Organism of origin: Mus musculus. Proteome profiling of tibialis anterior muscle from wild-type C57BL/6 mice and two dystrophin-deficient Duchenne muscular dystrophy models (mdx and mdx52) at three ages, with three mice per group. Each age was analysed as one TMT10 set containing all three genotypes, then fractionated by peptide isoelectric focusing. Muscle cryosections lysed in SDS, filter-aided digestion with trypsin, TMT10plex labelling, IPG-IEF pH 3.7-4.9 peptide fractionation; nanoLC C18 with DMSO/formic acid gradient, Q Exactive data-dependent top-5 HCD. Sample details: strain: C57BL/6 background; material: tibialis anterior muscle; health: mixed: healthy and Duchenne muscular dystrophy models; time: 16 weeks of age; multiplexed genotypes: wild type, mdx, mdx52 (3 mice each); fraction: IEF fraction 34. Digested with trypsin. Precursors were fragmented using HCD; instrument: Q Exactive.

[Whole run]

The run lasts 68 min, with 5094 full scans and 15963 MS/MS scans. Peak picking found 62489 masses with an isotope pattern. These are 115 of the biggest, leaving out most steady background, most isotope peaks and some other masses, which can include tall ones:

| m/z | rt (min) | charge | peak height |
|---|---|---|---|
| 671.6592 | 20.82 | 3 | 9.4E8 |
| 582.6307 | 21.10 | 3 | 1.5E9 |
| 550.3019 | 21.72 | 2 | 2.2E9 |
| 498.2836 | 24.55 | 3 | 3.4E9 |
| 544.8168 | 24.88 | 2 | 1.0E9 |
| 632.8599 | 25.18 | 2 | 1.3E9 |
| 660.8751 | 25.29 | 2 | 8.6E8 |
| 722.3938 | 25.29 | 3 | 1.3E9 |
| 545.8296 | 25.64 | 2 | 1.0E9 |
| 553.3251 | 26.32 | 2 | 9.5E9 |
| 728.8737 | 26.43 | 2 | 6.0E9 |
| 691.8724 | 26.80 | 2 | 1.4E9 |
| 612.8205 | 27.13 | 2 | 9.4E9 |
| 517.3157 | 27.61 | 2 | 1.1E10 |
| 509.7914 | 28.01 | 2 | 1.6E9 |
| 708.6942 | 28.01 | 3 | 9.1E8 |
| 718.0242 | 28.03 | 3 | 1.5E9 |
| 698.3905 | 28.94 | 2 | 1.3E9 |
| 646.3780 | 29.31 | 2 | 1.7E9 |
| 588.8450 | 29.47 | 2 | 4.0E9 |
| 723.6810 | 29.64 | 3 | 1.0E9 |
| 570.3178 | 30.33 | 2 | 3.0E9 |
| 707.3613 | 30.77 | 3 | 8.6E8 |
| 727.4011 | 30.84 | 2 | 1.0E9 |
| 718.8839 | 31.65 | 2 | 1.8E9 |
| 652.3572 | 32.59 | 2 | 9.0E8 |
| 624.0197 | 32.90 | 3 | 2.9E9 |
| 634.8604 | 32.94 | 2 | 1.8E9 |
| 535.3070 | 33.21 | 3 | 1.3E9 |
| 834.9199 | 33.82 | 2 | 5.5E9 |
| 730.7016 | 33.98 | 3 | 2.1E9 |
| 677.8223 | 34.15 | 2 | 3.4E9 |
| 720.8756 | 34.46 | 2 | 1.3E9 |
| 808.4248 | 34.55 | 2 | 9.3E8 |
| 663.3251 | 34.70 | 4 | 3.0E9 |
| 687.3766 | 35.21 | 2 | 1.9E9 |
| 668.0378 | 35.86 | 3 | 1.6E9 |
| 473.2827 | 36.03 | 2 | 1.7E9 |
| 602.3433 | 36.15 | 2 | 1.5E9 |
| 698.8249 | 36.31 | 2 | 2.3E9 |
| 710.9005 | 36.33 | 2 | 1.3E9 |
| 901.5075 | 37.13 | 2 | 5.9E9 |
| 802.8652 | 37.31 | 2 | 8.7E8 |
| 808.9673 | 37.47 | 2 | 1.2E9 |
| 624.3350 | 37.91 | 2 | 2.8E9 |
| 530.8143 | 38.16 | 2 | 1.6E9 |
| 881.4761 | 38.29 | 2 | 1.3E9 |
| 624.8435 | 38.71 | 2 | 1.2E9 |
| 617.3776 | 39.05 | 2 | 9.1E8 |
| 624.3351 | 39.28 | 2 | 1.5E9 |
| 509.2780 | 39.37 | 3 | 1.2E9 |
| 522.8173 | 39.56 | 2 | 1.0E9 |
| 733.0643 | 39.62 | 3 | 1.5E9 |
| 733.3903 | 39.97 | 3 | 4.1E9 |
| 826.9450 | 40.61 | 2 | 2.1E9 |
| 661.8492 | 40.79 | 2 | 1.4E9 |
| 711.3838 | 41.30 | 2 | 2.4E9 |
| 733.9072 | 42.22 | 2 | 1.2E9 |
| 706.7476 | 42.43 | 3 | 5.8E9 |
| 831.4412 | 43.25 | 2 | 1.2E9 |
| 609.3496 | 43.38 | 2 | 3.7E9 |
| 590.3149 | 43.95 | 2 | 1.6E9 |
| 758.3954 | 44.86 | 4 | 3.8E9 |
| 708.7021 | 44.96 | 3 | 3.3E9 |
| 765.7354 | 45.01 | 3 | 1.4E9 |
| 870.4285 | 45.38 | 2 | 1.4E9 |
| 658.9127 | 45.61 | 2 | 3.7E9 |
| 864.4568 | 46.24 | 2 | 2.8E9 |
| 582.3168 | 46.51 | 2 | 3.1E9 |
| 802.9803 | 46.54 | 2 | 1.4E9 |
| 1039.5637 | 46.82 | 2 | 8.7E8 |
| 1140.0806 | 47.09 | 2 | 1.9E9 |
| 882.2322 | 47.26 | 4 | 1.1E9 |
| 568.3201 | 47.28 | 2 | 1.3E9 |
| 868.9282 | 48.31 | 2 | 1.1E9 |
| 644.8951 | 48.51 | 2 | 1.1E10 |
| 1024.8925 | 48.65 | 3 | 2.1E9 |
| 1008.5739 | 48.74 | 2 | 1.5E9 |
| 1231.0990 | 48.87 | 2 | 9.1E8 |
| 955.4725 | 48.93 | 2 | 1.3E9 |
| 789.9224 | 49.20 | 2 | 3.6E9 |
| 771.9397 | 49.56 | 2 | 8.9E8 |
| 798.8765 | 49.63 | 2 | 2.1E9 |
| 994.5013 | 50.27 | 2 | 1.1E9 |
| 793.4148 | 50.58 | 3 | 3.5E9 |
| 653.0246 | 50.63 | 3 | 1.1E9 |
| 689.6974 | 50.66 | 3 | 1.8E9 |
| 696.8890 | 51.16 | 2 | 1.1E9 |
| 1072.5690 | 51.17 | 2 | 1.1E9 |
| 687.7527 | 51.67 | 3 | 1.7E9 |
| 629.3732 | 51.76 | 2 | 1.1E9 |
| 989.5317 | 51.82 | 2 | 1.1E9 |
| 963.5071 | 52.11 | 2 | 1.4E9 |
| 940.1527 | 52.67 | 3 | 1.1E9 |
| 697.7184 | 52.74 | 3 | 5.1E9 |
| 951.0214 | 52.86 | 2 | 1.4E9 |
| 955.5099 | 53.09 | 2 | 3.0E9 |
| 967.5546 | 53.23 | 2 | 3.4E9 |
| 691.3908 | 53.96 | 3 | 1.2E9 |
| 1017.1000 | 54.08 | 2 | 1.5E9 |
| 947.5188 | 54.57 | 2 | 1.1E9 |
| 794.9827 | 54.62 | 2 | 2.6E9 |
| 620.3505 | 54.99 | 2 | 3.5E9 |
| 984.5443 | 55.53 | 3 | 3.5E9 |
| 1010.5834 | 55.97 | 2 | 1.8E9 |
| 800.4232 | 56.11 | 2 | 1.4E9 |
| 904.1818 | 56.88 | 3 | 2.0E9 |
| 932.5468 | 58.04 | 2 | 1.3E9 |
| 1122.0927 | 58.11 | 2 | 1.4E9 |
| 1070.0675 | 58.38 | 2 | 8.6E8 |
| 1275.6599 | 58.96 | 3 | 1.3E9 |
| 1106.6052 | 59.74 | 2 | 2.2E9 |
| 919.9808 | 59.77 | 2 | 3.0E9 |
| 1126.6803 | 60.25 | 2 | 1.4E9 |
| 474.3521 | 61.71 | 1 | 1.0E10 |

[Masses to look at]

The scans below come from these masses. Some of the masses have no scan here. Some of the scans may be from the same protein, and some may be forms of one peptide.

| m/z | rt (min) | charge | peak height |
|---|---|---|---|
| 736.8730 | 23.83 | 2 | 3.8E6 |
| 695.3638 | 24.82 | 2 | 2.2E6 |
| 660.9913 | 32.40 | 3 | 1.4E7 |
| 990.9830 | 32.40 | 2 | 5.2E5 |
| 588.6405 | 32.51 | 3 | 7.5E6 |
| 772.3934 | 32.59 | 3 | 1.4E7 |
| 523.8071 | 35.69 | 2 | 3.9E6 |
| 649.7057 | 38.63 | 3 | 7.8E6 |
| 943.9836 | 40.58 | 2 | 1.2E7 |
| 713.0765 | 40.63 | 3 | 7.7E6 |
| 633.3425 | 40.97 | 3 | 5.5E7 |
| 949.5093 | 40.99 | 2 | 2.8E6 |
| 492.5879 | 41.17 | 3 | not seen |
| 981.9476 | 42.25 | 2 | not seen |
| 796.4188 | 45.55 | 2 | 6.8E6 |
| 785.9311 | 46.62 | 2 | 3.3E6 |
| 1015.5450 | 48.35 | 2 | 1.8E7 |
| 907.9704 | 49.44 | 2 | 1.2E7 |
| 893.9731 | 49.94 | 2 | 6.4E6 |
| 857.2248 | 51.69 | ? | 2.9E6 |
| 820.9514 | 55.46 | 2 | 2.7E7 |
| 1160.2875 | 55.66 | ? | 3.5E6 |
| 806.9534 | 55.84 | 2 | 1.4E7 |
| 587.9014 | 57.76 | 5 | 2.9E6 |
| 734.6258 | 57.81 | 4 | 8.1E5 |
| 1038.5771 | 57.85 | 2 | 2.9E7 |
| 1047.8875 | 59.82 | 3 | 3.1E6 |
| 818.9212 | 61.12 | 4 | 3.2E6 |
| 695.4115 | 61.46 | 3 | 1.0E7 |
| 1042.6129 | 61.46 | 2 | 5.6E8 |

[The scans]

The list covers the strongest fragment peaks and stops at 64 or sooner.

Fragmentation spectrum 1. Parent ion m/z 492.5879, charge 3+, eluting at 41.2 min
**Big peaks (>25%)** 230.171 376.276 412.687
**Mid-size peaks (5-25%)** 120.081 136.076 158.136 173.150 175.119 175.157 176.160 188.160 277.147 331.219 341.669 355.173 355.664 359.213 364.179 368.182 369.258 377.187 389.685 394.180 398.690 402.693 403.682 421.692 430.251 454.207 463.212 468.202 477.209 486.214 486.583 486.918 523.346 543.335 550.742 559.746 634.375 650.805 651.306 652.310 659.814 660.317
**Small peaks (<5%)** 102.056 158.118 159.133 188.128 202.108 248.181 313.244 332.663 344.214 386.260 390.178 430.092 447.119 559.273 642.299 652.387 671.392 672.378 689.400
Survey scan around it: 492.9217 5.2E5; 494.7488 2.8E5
Best hit: no reliable match

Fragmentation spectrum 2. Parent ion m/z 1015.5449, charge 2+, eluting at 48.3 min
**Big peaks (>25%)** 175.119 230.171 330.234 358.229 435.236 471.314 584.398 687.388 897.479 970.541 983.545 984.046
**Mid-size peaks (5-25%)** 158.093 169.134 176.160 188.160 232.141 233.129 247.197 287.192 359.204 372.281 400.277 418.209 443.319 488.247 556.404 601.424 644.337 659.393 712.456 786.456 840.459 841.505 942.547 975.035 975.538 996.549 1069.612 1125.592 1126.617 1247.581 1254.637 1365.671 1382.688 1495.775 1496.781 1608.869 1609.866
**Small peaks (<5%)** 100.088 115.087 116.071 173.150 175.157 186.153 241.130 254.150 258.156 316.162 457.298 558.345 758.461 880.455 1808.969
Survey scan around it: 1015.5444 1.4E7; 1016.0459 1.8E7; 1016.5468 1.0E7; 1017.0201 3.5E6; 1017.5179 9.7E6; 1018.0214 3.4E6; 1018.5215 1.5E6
Best hit: [TMT6plex]-QLLQEEVGPVGVETM[Oxidation]R
Estimated confidence: almost certain, 99%
Peak annotations:
175.119 → y1
358.229 → b1
471.314 → b2
584.398 → b3
712.456 → b4
841.505 → b5
970.541 → b6
1069.612 → b7
158.093 → y1-NH3
258.156 → y2-CH4SO
359.204 → y3-CH4SO
488.247 → y4-CH4SO
644.337 → y6-CH4SO
840.459 → y8-CH4SO
897.479 → y9-CH4SO
996.549 → y10-CH4SO
1125.592 → y11-CH4SO
1254.637 → y12-CH4SO
1382.688 → y13-CH4SO
1495.775 → y14-CH4SO
1608.869 → y15-CH4SO
330.234 → a1
443.319 → a2
556.404 → a3
942.547 → a6
983.545 → p-CH4SO^2
254.150 → int(VGP)
230.171 → cleaved tag
984.046 → p-CH4SO^2 isotope
1496.781 → y14-CH4SO isotope
1609.866 → y15-CH4SO isotope

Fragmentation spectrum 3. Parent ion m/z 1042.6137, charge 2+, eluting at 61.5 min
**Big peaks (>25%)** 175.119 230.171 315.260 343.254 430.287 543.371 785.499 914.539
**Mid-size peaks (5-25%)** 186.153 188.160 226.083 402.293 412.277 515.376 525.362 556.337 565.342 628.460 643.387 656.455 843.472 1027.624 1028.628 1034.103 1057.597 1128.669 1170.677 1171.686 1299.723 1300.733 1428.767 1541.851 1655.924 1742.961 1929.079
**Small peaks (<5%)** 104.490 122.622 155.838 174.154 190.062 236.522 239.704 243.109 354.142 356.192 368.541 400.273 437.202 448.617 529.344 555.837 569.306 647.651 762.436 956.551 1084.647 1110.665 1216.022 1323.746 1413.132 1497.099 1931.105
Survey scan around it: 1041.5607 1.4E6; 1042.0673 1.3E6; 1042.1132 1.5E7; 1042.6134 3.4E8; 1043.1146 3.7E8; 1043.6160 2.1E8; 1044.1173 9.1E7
Best hit: [TMT6plex]-LSLLEELTLAENQLLR
Estimated confidence: almost certain, 99%
Peak annotations:
175.119 → y1
529.344 → y4
643.387 → y5
843.472 → y7
956.551 → y8
1057.597 → y9
1170.677 → y10
1299.723 → y11
1428.767 → y12
1541.851 → y13
343.254 → b1
430.287 → b2
543.371 → b3
656.455 → b4
785.499 → b5
914.539 → b6
1027.624 → b7
1128.669 → b8
412.277 → b2-H2O
525.362 → b3-H2O
1110.665 → b8-H2O
315.260 → a1
402.293 → a2
515.376 → a3
628.460 → a4
1034.103 → p-NH3^2
243.109 → int(NQ)
356.192 → int(NQL)
230.171 → cleaved tag
1028.628 → b7 isotope
1171.686 → y10 isotope
1300.733 → y11 isotope

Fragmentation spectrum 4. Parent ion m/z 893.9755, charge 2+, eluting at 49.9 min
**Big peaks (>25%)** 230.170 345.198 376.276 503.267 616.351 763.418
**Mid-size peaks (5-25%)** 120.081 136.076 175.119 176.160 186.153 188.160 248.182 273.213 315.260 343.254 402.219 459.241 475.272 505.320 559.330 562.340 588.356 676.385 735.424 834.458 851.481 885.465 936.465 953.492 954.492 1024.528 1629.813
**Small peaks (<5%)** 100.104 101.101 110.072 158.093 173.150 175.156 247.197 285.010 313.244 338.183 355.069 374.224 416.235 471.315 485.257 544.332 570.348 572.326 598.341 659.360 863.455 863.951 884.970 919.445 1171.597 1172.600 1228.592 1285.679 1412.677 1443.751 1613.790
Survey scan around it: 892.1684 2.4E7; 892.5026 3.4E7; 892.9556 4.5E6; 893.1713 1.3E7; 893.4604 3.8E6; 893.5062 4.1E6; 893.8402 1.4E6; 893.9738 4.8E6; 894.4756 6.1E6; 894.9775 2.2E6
Best hit: [TMT6plex]-DGTLFAW[Trp->Kynurenin]SNGEK[TMT6plex]
Estimated confidence: highly likely, 90%
Peak annotations:
376.276 → y1
505.320 → y2
562.340 → y3
676.385 → y4
953.492 → y6
1171.597 → y8
345.198 → b1
402.219 → b2
503.267 → b3
616.351 → b4
763.418 → b5
834.458 → b6
1024.528 → b7
544.332 → y3-H2O
659.360 → y4-NH3
936.465 → y6-NH3
485.257 → b3-H2O
598.341 → b4-H2O
374.224 → a2
475.272 → a3
588.356 → a4
735.424 → a5
884.970 → p-H2O^2
885.465 → p-NH3^2
120.081 → immonium F
230.170 → cleaved tag
954.492 → y6 isotope
1172.600 → y8 isotope

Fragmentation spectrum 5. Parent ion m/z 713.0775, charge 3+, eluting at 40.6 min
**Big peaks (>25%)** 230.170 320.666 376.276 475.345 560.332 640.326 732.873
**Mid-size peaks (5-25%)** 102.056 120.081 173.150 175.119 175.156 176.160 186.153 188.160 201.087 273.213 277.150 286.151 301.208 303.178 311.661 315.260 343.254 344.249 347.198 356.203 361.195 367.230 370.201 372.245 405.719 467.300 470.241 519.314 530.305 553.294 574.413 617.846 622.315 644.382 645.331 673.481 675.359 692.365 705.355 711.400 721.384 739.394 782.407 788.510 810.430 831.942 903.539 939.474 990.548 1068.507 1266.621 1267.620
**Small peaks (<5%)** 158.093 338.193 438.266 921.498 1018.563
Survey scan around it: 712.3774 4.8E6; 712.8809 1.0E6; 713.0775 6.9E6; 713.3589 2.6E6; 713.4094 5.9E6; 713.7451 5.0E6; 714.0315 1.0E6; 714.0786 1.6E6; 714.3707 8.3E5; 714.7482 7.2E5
Best hit: [TMT6plex]-AAFGK[TMT6plex]ADDDDVVVK[TMT6plex]
Estimated confidence: almost certain, 99%
Peak annotations:
376.276 → y1
475.345 → y2
574.413 → y3
673.481 → y4
788.510 → y5
903.539 → y6
1018.563 → y7
301.208 → b1
372.245 → b2
519.314 → b3
467.300 → b5^2
560.332 → b7^2
617.846 → b8^2
675.359 → b9^2
732.873 → b10^2
782.407 → b11^2
831.942 → b12^2
273.213 → a1
344.249 → a2
120.081 → immonium F
230.170 → cleaved tag

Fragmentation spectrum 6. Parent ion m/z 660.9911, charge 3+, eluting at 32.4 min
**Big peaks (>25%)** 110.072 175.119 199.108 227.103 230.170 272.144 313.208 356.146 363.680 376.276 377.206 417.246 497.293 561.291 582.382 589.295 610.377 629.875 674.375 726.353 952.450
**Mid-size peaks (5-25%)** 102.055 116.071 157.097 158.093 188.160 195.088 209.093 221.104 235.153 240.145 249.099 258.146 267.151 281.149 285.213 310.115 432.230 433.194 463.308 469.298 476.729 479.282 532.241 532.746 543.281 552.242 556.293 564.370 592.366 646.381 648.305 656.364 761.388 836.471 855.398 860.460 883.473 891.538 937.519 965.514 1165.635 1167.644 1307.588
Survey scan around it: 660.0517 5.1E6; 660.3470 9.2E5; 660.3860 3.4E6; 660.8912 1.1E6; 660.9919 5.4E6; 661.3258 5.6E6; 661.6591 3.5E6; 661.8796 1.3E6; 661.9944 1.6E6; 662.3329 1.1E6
Best hit: [TMT6plex]-M[Oxidation]PSIPEEPEHGDLER
Estimated confidence: almost certain, 99%
Peak annotations:
175.119 → y1
417.246 → y3
589.295 → y5
726.353 → y6
363.680 → y6^2
855.398 → y7
952.450 → y8
476.729 → y8^2
1307.588 → y11
377.206 → b1
561.291 → b3
674.375 → b4
158.093 → y1-NH3
532.241 → y9-H2O^2
497.293 → b3-CH4SO
543.281 → b3-H2O
610.377 → b4-CH4SO
656.364 → b4-H2O
836.471 → b6-CH4SO
965.514 → b7-CH4SO
646.381 → a4
310.115 → int(HGD)
356.146 → int(PEE)
102.055 → immonium E
110.072 → immonium H
230.170 → cleaved tag
532.746 → y9-H2O^2 isotope

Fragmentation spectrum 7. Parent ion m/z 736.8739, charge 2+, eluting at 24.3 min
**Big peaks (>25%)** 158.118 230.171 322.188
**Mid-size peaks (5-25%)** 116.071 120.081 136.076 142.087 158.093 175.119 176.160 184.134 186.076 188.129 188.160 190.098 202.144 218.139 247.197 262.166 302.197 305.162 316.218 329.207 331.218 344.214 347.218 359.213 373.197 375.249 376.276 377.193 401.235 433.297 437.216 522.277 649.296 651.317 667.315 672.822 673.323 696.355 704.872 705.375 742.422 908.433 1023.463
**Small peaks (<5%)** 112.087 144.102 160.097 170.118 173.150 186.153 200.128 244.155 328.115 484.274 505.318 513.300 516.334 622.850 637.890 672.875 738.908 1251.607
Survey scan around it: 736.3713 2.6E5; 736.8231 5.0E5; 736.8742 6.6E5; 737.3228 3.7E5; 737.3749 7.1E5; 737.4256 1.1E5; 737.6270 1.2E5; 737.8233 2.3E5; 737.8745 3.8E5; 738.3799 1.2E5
Best hit: none found

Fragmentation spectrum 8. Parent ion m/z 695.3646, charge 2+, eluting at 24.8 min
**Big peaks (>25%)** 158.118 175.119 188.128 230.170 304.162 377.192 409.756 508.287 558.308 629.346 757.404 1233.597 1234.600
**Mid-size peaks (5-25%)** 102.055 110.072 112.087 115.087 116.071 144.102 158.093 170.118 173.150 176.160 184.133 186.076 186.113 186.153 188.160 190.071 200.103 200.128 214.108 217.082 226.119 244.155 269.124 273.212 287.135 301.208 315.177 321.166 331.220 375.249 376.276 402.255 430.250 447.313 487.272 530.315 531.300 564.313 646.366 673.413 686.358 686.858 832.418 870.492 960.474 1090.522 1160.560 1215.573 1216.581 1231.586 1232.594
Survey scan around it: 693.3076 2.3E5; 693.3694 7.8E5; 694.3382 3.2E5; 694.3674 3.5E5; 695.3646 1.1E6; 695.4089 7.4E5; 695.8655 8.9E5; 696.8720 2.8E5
Best hit: [TMT6plex]-AEGAAQLSEER
Estimated confidence: almost certain, 99%
Peak annotations:
175.119 → y1
304.162 → y2
832.418 → y7
960.474 → y9
301.208 → b1
430.250 → b2
487.272 → b3
558.308 → b4
629.346 → b5
757.404 → b6
870.492 → b7
158.093 → y1-NH3
287.135 → y2-NH3
273.212 → a1
402.255 → a2
530.315 → a4
686.358 → p-H2O^2
200.103 → int(GAA)
102.055 → immonium E
112.087 → immonium R-NH3
230.170 → cleaved tag
686.858 → p-H2O^2 isotope

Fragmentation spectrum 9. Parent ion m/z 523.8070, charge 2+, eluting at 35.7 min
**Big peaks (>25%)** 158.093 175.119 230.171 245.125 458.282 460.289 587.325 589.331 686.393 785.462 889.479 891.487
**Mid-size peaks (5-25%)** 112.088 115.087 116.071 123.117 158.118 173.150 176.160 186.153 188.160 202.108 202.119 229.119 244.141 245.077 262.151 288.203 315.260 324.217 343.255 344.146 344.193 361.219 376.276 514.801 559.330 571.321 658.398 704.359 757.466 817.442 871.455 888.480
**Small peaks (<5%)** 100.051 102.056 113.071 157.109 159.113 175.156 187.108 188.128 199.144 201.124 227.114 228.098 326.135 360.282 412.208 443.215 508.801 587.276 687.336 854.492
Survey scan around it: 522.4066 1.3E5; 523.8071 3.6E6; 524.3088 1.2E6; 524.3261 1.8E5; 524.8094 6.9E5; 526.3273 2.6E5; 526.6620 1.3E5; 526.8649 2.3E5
Best hit: [TMT6plex]-IDEVVSR
Estimated confidence: almost certain, 99%
Peak annotations:
175.119 → y1
262.151 → y2
361.219 → y3
460.289 → y4
589.331 → y5
704.359 → y6
343.255 → b1
458.282 → b2
587.325 → b3
686.393 → b4
785.462 → b5
157.109 → y1-H2O
158.093 → y1-NH3
244.141 → y2-H2O
245.125 → y2-NH3
344.193 → y3-NH3
571.321 → y5-H2O
687.336 → y6-NH3
315.260 → a1
559.330 → a3
658.398 → a4
757.466 → a5
514.801 → p-H2O^2
159.113 → int(VS-CO)
187.108 → int(VS)
199.144 → int(VV)
201.124 → int(EV-CO)
229.119 → int(EV)
245.077 → int(DE)
326.135 → int(DEV-H2O)
344.146 → int(DEV)
443.215 → int(DEVV)
102.056 → immonium E
112.088 → immonium R-NH3
230.171 → cleaved tag

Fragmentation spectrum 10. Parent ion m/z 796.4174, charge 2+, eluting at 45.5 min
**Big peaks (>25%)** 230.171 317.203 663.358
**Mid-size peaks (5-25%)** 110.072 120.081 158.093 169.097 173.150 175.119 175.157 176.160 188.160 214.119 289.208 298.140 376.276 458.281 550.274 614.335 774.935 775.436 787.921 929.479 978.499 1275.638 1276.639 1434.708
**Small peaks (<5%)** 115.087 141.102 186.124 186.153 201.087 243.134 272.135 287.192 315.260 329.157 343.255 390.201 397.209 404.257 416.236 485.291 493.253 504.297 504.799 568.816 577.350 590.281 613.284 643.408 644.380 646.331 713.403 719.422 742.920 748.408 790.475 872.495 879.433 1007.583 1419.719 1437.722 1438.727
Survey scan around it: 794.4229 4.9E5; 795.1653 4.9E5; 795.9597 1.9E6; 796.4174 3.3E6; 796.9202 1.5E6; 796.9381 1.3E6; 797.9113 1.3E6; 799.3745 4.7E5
Best hit: [TMT6plex]-SPAEVTDIGFGNR
Estimated confidence: almost certain, 99%
Peak annotations:
175.119 → y1
493.253 → y4
550.274 → y5
663.358 → y6
879.433 → y8
978.499 → y9
1275.638 → y12
317.203 → b1
485.291 → b3
614.335 → b4
713.403 → b5
929.479 → b7
158.093 → y1-NH3
272.135 → y2-NH3
329.157 → y3-NH3
646.331 → y6-NH3
289.208 → a1
298.140 → int(PAE)
397.209 → int(PAEV)
613.284 → int(PAEVTD)
120.081 → immonium F
230.171 → cleaved tag
1276.639 → y12 isotope

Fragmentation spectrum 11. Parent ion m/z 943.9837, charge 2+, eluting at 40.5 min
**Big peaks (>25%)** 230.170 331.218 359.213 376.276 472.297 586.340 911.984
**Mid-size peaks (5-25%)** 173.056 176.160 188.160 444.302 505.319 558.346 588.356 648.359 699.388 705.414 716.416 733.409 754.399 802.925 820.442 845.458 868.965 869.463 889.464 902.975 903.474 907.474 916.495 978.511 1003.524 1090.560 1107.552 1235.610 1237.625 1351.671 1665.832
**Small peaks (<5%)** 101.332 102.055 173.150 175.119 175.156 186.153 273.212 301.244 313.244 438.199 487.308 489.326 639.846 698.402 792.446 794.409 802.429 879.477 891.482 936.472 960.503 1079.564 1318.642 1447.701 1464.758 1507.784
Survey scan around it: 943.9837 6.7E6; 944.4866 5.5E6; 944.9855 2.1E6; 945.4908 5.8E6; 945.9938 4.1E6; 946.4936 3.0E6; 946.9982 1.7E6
Best hit: [TMT6plex]-ELNFSSAEQM[Oxidation]EK[TMT6plex]
Estimated confidence: almost certain, 99%
Peak annotations:
376.276 → y1
505.319 → y2
359.213 → b1
472.297 → b2
586.340 → b3
733.409 → b4
820.442 → b5
907.474 → b6
978.511 → b7
1107.552 → b8
1235.610 → b9
487.308 → y2-H2O
588.356 → y3-CH4SO
716.416 → y4-CH4SO
845.458 → y5-CH4SO
916.495 → y6-CH4SO
1003.524 → y7-CH4SO
1090.560 → y8-CH4SO
1237.625 → y9-CH4SO
1351.671 → y10-CH4SO
1464.758 → y11-CH4SO
802.429 → b5-H2O
889.464 → b6-H2O
960.503 → b7-H2O
1318.642 → b10-CH4SO
1447.701 → b11-CH4SO
331.218 → a1
444.302 → a2
558.346 → a3
705.414 → a4
792.446 → a5
879.477 → a6
1079.564 → a8
911.984 → p-CH4SO^2
102.055 → immonium E
230.170 → cleaved tag

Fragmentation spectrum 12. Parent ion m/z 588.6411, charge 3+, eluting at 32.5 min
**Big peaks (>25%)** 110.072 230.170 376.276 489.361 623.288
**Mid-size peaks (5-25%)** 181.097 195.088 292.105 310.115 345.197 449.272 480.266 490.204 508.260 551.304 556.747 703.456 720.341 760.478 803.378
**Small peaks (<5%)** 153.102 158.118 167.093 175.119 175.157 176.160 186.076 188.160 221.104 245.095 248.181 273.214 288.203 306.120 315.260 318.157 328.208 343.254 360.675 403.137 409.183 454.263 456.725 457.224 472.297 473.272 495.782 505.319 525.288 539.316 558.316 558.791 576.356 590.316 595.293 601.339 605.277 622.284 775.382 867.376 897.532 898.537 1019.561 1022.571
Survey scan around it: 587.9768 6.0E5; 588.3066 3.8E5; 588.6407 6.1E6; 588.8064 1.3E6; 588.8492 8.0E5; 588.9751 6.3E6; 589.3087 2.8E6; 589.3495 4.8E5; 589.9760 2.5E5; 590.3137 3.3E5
Best hit: [TMT6plex]-DYDPM[Oxidation]HGDVIK[TMT6plex]
Estimated confidence: almost certain, 99%
Peak annotations:
376.276 → y1
489.361 → y2
703.456 → y4
760.478 → y5
897.532 → y6
449.272 → y6^2
345.197 → b1
508.260 → b2
623.288 → b3
720.341 → b4
867.376 → b5
605.277 → b3-H2O
803.378 → b5-CH4SO
480.266 → a2
595.293 → a3
167.093 → int(HG-CO)
195.088 → int(HG)
245.095 → int(PM[Oxidation])
310.115 → int(HGD)
409.183 → int(HGDV)
110.072 → immonium H
230.170 → cleaved tag
898.537 → y6 isotope

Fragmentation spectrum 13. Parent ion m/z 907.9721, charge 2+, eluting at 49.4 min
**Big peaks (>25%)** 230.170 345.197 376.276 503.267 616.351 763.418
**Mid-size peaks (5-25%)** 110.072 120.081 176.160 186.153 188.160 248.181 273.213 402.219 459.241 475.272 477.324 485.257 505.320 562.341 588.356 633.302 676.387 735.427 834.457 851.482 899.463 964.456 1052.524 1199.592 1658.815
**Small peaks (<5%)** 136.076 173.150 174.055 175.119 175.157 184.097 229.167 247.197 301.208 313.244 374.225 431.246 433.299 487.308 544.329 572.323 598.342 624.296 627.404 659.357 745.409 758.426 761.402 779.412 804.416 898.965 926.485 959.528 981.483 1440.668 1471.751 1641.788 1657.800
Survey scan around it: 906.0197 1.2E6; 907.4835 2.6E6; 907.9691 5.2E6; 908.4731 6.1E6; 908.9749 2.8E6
Against scan 4, the neutral mass is about 27.99 Da heavier. Recurring here: scan 4's b3, b4, b5, b6, y1, y2, y3 and y4. Shifted by that mass: that scan's b7 to 1052.524, y6 to 981.483, y8 to 1199.592.
Best hit: [TMT6plex]-DGTLFAW[Dioxidation]SNGEK[TMT6plex]
Estimated confidence: highly likely, 90%
Peak annotations:
376.276 → y1
505.320 → y2
562.341 → y3
676.387 → y4
981.483 → y6
1199.592 → y8
345.197 → b1
402.219 → b2
503.267 → b3
616.351 → b4
763.418 → b5
834.457 → b6
1052.524 → b7
487.308 → y2-H2O
544.329 → y3-H2O
659.357 → y4-NH3
964.456 → y6-NH3
485.257 → b3-H2O
598.342 → b4-H2O
745.409 → b5-H2O
374.225 → a2
475.272 → a3
588.356 → a4
735.427 → a5
898.965 → p-H2O^2
899.463 → p-NH3^2
120.081 → immonium F
230.170 → cleaved tag

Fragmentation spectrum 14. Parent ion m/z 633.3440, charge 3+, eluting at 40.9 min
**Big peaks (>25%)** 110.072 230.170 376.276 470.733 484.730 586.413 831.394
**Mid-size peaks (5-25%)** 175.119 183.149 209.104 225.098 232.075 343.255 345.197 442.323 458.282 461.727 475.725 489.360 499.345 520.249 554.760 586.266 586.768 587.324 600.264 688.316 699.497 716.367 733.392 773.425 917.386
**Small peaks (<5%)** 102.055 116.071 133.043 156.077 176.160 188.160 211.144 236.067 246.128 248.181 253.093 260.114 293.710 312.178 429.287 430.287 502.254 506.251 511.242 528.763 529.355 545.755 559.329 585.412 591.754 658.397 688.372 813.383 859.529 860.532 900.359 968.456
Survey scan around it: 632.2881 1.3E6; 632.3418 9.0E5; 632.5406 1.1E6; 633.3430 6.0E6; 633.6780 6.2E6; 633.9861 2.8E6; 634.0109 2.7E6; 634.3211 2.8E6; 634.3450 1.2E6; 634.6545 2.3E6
Best hit: [TMT6plex]-DLEEDHAC[Carbamidomethyl]IPIK[TMT6plex]
Estimated confidence: almost certain, 99%
Peak annotations:
376.276 → y1
489.360 → y2
586.413 → y3
293.710 → y3^2
699.497 → y4
859.529 → y5
345.197 → b1
458.282 → b2
587.324 → b3
716.367 → b4
831.394 → b5
968.456 → b6
484.730 → b6^2
520.249 → b7^2
600.264 → b8^2
813.383 → b5-H2O
475.725 → b6-H2O^2
511.242 → b7-H2O^2
430.287 → a2
559.329 → a3
688.372 → a4
183.149 → int(IP-CO)
209.104 → int(HA)
211.144 → int(IP)
225.098 → int(DH-CO)
232.075 → int(AC[Carbamidomethyl])
253.093 → int(DH)
102.055 → immonium E
110.072 → immonium H
133.043 → immonium C(cam)
230.170 → cleaved tag
860.532 → y5 isotope

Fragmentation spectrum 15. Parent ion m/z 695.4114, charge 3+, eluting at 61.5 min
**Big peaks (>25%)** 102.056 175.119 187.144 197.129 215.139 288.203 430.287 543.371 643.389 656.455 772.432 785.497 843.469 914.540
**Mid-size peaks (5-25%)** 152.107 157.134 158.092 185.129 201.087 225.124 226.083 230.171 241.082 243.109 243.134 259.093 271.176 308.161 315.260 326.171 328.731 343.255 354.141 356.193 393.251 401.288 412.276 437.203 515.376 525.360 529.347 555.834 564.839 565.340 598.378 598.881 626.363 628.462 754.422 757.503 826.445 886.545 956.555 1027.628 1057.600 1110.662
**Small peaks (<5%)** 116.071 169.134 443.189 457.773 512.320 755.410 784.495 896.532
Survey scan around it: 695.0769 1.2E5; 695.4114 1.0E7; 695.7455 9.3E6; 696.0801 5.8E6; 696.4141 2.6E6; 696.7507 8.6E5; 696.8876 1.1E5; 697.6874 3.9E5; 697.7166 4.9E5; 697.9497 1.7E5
Same neutral mass as scan 3, at another charge and at about the same time. The peaks in common include scan 3's b6, b7, y1, y4, y5, y7, y8 and y9.
Best hit: [TMT6plex]-LSLLEELTLAENQLLR
Estimated confidence: almost certain, 99%
Peak annotations:
175.119 → y1
288.203 → y2
401.288 → y3
529.347 → y4
643.389 → y5
772.432 → y6
843.469 → y7
956.555 → y8
1057.600 → y9
343.255 → b1
430.287 → b2
543.371 → b3
656.455 → b4
785.497 → b5
914.540 → b6
1027.628 → b7
158.092 → y1-NH3
271.176 → y2-NH3
512.320 → y4-NH3
626.363 → y5-NH3
754.422 → y6-H2O
755.410 → y6-NH3
826.445 → y7-NH3
412.276 → b2-H2O
525.360 → b3-H2O
896.532 → b6-H2O
1110.662 → b8-H2O
315.260 → a1
515.376 → a3
628.462 → a4
757.503 → a5
886.545 → a6
157.134 → int(LA-CO)
185.129 → int(LA)
187.144 → int(LT-CO)
197.129 → int(LT-H2O)
201.087 → int(AE)
215.139 → int(LT)
225.124 → int(LE-H2O)
241.082 → int(EE-H2O)
243.109 → int(NQ)
243.134 → int(LE)
259.093 → int(EE)
356.193 → int(NQL)
443.189 → int(AENQ)
102.056 → immonium E
230.171 → cleaved tag

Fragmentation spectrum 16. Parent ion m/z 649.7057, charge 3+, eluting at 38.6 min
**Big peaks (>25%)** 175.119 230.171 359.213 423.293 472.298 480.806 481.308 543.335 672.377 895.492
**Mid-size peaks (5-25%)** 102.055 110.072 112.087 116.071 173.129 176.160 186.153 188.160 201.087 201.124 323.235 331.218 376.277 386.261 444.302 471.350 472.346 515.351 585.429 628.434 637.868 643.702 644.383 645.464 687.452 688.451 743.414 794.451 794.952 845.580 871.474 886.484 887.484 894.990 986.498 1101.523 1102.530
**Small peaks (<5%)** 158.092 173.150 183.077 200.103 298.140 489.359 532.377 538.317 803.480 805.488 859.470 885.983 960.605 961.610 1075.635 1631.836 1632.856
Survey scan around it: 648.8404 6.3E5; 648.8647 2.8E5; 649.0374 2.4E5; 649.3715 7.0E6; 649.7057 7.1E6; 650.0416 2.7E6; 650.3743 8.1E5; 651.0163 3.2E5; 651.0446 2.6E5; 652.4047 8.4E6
Best hit: [TMT6plex]-GGFHLMDDTVIRK[TMT6plex]
Estimated confidence: highly likely, 90%
Peak annotations:
376.277 → y1
532.377 → y2
645.464 → y3
323.235 → y3^2
845.580 → y5
423.293 → y5^2
960.605 → y6
480.806 → y6^2
1075.635 → y7
538.317 → y7^2
1102.530 → b8
515.351 → y2-NH3
628.434 → y3-NH3
472.298 → y6-NH3^2
643.702 → p-H2O^3
110.072 → immonium H
112.087 → immonium R-NH3
230.171 → cleaved tag
481.308 → y6^2 isotope
961.610 → y6 isotope

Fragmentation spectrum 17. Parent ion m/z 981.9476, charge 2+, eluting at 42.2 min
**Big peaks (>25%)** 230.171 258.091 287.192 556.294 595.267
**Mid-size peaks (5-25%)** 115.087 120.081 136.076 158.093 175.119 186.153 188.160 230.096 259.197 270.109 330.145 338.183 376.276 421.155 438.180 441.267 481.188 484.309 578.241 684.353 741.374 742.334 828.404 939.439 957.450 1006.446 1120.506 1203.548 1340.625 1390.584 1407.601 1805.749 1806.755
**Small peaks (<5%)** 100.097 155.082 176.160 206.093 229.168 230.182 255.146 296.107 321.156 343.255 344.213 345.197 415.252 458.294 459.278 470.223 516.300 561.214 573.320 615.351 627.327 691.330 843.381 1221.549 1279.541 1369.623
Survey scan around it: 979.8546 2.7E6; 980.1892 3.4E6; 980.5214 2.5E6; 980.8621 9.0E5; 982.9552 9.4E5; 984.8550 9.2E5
Best hit: [TMT6plex]-GPGDQGSEYTFPC[Carbamidomethyl]YR
Estimated confidence: almost certain, 99%
Peak annotations:
175.119 → y1
338.183 → y2
595.267 → y4
742.334 → y5
843.381 → y6
1006.446 → y7
1279.541 → y10
1407.601 → y11
287.192 → b1
441.267 → b3
556.294 → b4
684.353 → b5
741.374 → b6
828.404 → b7
957.450 → b8
1120.506 → b9
1221.549 → b10
158.093 → y1-NH3
321.156 → y2-NH3
481.188 → y3-NH3
578.241 → y4-NH3
1390.584 → y11-NH3
939.439 → b8-H2O
1203.548 → b10-H2O
259.197 → a1
155.082 → int(PG)
230.096 → int(PC[Carbamidomethyl]-CO)
258.091 → int(PC[Carbamidomethyl])
270.109 → int(PGD)
421.155 → int(PC[Carbamidomethyl]Y)
120.081 → immonium F
136.076 → immonium Y
230.171 → cleaved tag

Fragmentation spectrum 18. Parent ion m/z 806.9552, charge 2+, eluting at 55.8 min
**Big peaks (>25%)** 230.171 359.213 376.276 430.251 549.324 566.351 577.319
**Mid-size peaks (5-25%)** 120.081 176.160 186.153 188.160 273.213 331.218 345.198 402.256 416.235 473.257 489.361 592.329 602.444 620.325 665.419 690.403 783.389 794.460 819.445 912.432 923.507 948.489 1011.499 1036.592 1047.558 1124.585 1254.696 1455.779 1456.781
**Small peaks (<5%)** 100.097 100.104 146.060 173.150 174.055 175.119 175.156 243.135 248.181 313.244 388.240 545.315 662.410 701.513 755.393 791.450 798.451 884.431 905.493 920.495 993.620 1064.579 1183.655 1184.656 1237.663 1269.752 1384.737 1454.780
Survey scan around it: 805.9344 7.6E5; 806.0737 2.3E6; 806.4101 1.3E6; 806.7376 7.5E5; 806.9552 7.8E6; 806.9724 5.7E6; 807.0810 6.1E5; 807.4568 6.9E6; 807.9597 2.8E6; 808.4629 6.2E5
Best hit: [TMT6plex]-EAFLEEVW[Trp->Kynurenin]K[TMT6plex]
Estimated confidence: highly likely, 90%
Peak annotations:
376.276 → y1
566.351 → y2
665.419 → y3
794.460 → y4
923.507 → y5
1036.592 → y6
1183.655 → y7
592.329 → y7^2
1254.696 → y8
359.213 → b1
430.251 → b2
577.319 → b3
690.403 → b4
819.445 → b5
948.489 → b6
1047.558 → b7
905.493 → y5-H2O
1237.663 → y8-NH3
331.218 → a1
402.256 → a2
549.324 → a3
662.410 → a4
791.450 → a5
920.495 → a6
243.135 → int(LE)
120.081 → immonium F
230.171 → cleaved tag
1184.656 → y7 isotope

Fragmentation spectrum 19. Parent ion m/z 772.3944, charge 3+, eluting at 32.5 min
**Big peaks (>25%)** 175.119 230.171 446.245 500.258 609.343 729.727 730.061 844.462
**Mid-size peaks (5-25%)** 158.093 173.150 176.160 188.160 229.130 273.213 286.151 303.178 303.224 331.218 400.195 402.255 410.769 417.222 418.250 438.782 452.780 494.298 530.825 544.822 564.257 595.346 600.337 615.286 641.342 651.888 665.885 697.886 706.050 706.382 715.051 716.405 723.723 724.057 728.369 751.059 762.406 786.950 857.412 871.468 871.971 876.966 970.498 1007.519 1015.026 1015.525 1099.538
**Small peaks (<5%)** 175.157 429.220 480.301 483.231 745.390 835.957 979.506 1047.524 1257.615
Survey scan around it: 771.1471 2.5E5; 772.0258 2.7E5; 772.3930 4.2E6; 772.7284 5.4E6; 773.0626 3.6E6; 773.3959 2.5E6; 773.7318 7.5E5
Best hit: [TMT6plex]-TDK[TMT6plex]TM[Oxidation]TELEIDM[Oxidation]NQR
Estimated confidence: almost certain, 99%
Peak annotations:
175.119 → y1
303.178 → y2
417.222 → y3
564.257 → y4
331.218 → b1
446.245 → b2
402.255 → b3^2
452.780 → b4^2
641.342 → b7^2
697.886 → b8^2
762.406 → b9^2
158.093 → y1-NH3
286.151 → y2-NH3
400.195 → y3-NH3
500.258 → y4-CH4SO
615.286 → y5-CH4SO
728.369 → y6-CH4SO
857.412 → y7-CH4SO
970.498 → y8-CH4SO
1099.538 → y9-CH4SO
303.224 → a1
418.250 → a2
751.059 → p-CH4SO^3
230.171 → cleaved tag

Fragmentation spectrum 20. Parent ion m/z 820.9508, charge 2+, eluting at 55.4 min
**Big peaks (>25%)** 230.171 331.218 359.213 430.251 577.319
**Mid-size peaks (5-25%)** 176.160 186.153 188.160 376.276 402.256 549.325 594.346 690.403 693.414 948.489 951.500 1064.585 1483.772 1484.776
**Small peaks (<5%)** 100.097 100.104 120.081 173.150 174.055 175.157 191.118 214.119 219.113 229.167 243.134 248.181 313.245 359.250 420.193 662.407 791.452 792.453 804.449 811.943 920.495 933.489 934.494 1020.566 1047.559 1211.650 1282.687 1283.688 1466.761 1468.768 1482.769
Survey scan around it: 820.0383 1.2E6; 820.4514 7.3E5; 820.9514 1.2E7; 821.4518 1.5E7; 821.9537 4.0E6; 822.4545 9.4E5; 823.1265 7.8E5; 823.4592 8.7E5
Against scan 18, this peptide measures about 27.99 Da heavier. The peaks in common include scan 18's b1, b2, b3, b4, b6, b7 and y1. Moved by the same mass: that scan's y2 to 594.346, y3 to 693.414, y5 to 951.500, y6 to 1064.585, y7 to 1211.650.
Best hit: [TMT6plex]-EAFLEEVW[Dioxidation]K[TMT6plex]
Estimated confidence: highly likely, 90%
Peak annotations:
376.276 → y1
594.346 → y2
693.414 → y3
951.500 → y5
1064.585 → y6
1211.650 → y7
1282.687 → y8
359.213 → b1
430.251 → b2
577.319 → b3
690.403 → b4
948.489 → b6
1047.559 → b7
359.250 → y1-NH3
804.449 → y4-H2O
933.489 → y5-H2O
331.218 → a1
402.256 → a2
549.325 → a3
662.407 → a4
920.495 → a6
811.943 → p-H2O^2
191.118 → int(AF-CO)
219.113 → int(AF)
243.134 → int(LE)
120.081 → immonium F
230.171 → cleaved tag
934.494 → y5-H2O isotope
1283.688 → y8 isotope

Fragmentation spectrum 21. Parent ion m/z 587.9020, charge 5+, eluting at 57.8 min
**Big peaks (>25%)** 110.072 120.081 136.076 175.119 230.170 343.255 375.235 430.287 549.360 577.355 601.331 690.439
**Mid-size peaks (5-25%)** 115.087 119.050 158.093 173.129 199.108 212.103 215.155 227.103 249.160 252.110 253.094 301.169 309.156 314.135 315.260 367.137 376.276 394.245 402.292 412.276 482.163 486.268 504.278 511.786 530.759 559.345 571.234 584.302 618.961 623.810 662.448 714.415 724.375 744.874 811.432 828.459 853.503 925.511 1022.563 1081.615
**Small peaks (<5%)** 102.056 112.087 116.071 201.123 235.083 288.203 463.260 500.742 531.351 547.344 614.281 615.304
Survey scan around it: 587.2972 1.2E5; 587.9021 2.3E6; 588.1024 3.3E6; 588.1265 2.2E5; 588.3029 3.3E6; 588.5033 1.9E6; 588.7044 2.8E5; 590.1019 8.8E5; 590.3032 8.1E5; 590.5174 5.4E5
Best hit: [TMT6plex]-LSFLYLDHNDLESVPPNLPESLR with a calcium ion in place of two protons (+37.947 Da); the site is not settled
Estimated confidence: highly likely, 90%
Peak annotations:
175.119 → y1
288.203 → y2
375.235 → y3
504.278 → y4
601.331 → y5
301.169 → y5^2
714.415 → y6
828.459 → y7
925.511 → y8
463.260 → y8^2
1022.563 → y9
511.786 → y9^2
744.874 → y13^2
618.961 → y16^3
343.255 → b1
430.287 → b2
577.355 → b3
690.439 → b4
853.503 → b5
1081.615 → b7
724.375 → b10^2
158.093 → y1-NH3
486.268 → y4-H2O
811.432 → y7-NH3
412.276 → b2-H2O
559.345 → b3-H2O
315.260 → a1
402.292 → a2
549.360 → a3
662.448 → a4
584.302 → p-H2O^5
173.129 → int(SL-CO)
199.108 → int(PE-CO)
201.123 → int(SL)
212.103 → int(PN)
227.103 → int(PE)
252.110 → int(HN)
253.094 → int(DH)
309.156 → int(PPN)
314.135 → int(PES)
367.137 → int(DHN)
482.163 → int(DHND)
102.056 → immonium E
110.072 → immonium H
112.087 → immonium R-NH3
120.081 → immonium F
136.076 → immonium Y
230.170 → cleaved tag

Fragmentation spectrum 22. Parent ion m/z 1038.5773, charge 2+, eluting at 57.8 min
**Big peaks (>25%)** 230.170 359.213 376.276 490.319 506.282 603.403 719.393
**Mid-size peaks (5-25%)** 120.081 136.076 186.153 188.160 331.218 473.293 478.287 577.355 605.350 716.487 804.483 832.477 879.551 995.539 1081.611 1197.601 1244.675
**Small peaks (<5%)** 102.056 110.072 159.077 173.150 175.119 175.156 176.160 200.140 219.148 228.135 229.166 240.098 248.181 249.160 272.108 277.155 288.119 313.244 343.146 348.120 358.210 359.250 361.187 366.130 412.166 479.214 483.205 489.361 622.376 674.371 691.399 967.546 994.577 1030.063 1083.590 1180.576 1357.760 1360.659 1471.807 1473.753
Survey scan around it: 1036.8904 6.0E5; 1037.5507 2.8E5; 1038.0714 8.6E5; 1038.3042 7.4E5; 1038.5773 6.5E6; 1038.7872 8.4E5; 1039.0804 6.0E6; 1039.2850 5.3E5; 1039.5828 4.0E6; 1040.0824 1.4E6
Best hit: [TMT6plex]-EFVNLYSDYILNK[TMT6plex]
Estimated confidence: almost certain, 99%
Peak annotations:
376.276 → y1
490.319 → y2
603.403 → y3
716.487 → y4
879.551 → y5
994.577 → y6
1081.611 → y7
1244.675 → y8
1357.760 → y9
1471.807 → y10
359.213 → b1
506.282 → b2
605.350 → b3
719.393 → b4
832.477 → b5
995.539 → b6
1197.601 → b8
1360.659 → b9
1473.753 → b10
359.250 → y1-NH3
473.293 → y2-NH3
1180.576 → b8-NH3
331.218 → a1
478.287 → a2
577.355 → a3
691.399 → a4
804.483 → a5
967.546 → a6
1030.063 → p-NH3^2
200.140 → int(NL-CO)
228.135 → int(NL)
249.160 → int(LY-CO)
277.155 → int(LY)
348.120 → int(YSD-H2O)
361.187 → int(FVN)
366.130 → int(YSD)
479.214 → int(LYSD)
102.056 → immonium E
120.081 → immonium F
136.076 → immonium Y
230.170 → cleaved tag

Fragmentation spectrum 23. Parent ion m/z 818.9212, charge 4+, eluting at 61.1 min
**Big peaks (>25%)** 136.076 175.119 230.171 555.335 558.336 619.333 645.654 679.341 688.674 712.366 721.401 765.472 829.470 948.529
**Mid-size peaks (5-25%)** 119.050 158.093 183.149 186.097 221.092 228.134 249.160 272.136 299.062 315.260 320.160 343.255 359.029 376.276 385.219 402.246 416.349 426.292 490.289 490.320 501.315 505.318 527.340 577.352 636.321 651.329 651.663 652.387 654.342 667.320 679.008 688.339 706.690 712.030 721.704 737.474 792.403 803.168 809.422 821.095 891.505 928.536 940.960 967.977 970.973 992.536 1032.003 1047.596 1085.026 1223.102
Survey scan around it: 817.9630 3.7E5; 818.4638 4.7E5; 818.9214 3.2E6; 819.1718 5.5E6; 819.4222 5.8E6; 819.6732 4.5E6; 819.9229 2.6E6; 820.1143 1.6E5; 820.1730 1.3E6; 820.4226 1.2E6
Best hit: [TMT6plex]-LM[Oxidation]EPIYLVEIQC[Carbamidomethyl]PEQVVGGIYGVLNR with a calcium ion in place of two protons (+37.947 Da) (unlocalised)
Estimated confidence: highly likely, 90%
Peak annotations:
175.119 → y1
402.246 → y3
501.315 → y4
558.336 → y5
721.401 → y6
891.505 → y8
948.529 → y9
1047.596 → y10
343.255 → b1
490.289 → b2
619.333 → b3
829.470 → b5
992.536 → b6
158.093 → y1-NH3
272.136 → y2-NH3
385.219 → y3-NH3
426.292 → b2-CH4SO
555.335 → b3-CH4SO
652.387 → b4-CH4SO
765.472 → b5-CH4SO
928.536 → b6-CH4SO
315.260 → a1
221.092 → int(YG)
228.134 → int(QV)
320.160 → int(YGV)
136.076 → immonium Y
230.171 → cleaved tag

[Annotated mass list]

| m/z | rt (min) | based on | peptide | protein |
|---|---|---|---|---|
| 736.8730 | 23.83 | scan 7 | unlabelled | - |
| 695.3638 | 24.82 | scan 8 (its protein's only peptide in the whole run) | [TMT6plex]-AEGAAQLSEER | Bcl2l13 (rests on one peptide) |
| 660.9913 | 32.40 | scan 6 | [TMT6plex]-M[Oxidation]PSIPEEPEHGDLER | Speg |
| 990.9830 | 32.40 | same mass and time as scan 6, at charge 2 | [TMT6plex]-M[Oxidation]PSIPEEPEHGDLER | Speg |
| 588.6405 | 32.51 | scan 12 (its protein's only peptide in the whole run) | [TMT6plex]-DYDPM[Oxidation]HGDVIK[TMT6plex] | Lyn (rests on one peptide) |
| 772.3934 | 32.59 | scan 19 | [TMT6plex]-TDK[TMT6plex]TM[Oxidation]TELEIDM[Oxidation]NQR | Usp5 |
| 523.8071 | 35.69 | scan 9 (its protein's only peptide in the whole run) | [TMT6plex]-IDEVVSR | Alkbh5 (rests on one peptide) |
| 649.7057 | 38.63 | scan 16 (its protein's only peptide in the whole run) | [TMT6plex]-GGFHLMDDTVIRK[TMT6plex] | Akr1e2 (rests on one peptide) |
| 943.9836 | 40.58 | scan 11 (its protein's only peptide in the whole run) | [TMT6plex]-ELNFSSAEQM[Oxidation]EK[TMT6plex] | Pde6d (rests on one peptide) |
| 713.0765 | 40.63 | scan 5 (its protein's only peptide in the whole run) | [TMT6plex]-AAFGK[TMT6plex]ADDDDVVVK[TMT6plex] | Tln2 (rests on one peptide) |
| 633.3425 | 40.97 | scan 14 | [TMT6plex]-DLEEDHAC[Carbamidomethyl]IPIK[TMT6plex] | Eef2 |
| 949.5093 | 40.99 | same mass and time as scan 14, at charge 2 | [TMT6plex]-DLEEDHAC[Carbamidomethyl]IPIK[TMT6plex] | Eef2 |
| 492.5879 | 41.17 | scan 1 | unlabelled | - |
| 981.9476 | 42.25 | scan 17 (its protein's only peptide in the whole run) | [TMT6plex]-GPGDQGSEYTFPC[Carbamidomethyl]YR | Alox15 (rests on one peptide) |
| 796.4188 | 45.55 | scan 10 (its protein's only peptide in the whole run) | [TMT6plex]-SPAEVTDIGFGNR | Ptpn12 (rests on one peptide) |
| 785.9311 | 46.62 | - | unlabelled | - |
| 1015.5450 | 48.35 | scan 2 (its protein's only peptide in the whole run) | [TMT6plex]-QLLQEEVGPVGVETM[Oxidation]R | Ldhd (rests on one peptide) |
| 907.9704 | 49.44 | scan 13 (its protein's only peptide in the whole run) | [TMT6plex]-DGTLFAW[Dioxidation]SNGEK[TMT6plex] | Eif2a (rests on one peptide) |
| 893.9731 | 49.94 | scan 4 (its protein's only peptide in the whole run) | [TMT6plex]-DGTLFAW[Trp->Kynurenin]SNGEK[TMT6plex] | Eif2a (rests on one peptide) |
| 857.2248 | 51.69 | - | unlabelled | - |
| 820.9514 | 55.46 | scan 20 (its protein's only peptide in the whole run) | [TMT6plex]-EAFLEEVW[Dioxidation]K[TMT6plex] | Vars1 (rests on one peptide) |
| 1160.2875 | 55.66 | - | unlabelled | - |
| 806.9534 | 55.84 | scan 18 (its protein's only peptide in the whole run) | [TMT6plex]-EAFLEEVW[Trp->Kynurenin]K[TMT6plex] | Vars1 (rests on one peptide) |
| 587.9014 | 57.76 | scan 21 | [TMT6plex]-LSFLYLDHNDLESVPPNLPESLR + a calcium ion in place of two protons (+37.947 Da) (site open) | Ogn |
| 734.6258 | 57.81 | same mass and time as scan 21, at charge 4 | [TMT6plex]-LSFLYLDHNDLESVPPNLPESLR with a calcium ion in place of two protons (+37.947 Da); the site is not settled | Ogn |
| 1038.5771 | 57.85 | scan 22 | [TMT6plex]-EFVNLYSDYILNK[TMT6plex] | Ube3a |
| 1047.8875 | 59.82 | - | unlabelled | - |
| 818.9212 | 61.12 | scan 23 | [TMT6plex]-LM[Oxidation]EPIYLVEIQC[Carbamidomethyl]PEQVVGGIYGVLNR + a calcium ion in place of two protons (+37.947 Da) (site open) | Eef2 |
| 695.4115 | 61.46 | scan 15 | [TMT6plex]-LSLLEELTLAENQLLR | Ogn |
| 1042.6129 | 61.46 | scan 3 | [TMT6plex]-LSLLEELTLAENQLLR | Ogn |

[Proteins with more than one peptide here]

- Scans 3, 15 and 21: 2 peptides of Mimecan (Ogn, Q62000). These scans cover residues 166-181 and 215-237 of its 298 residues.
- Scans 14 and 23: 2 peptides of Elongation factor 2 (Eef2, P58252). These scans cover residues 560-571 and 740-765 of its 858 residues.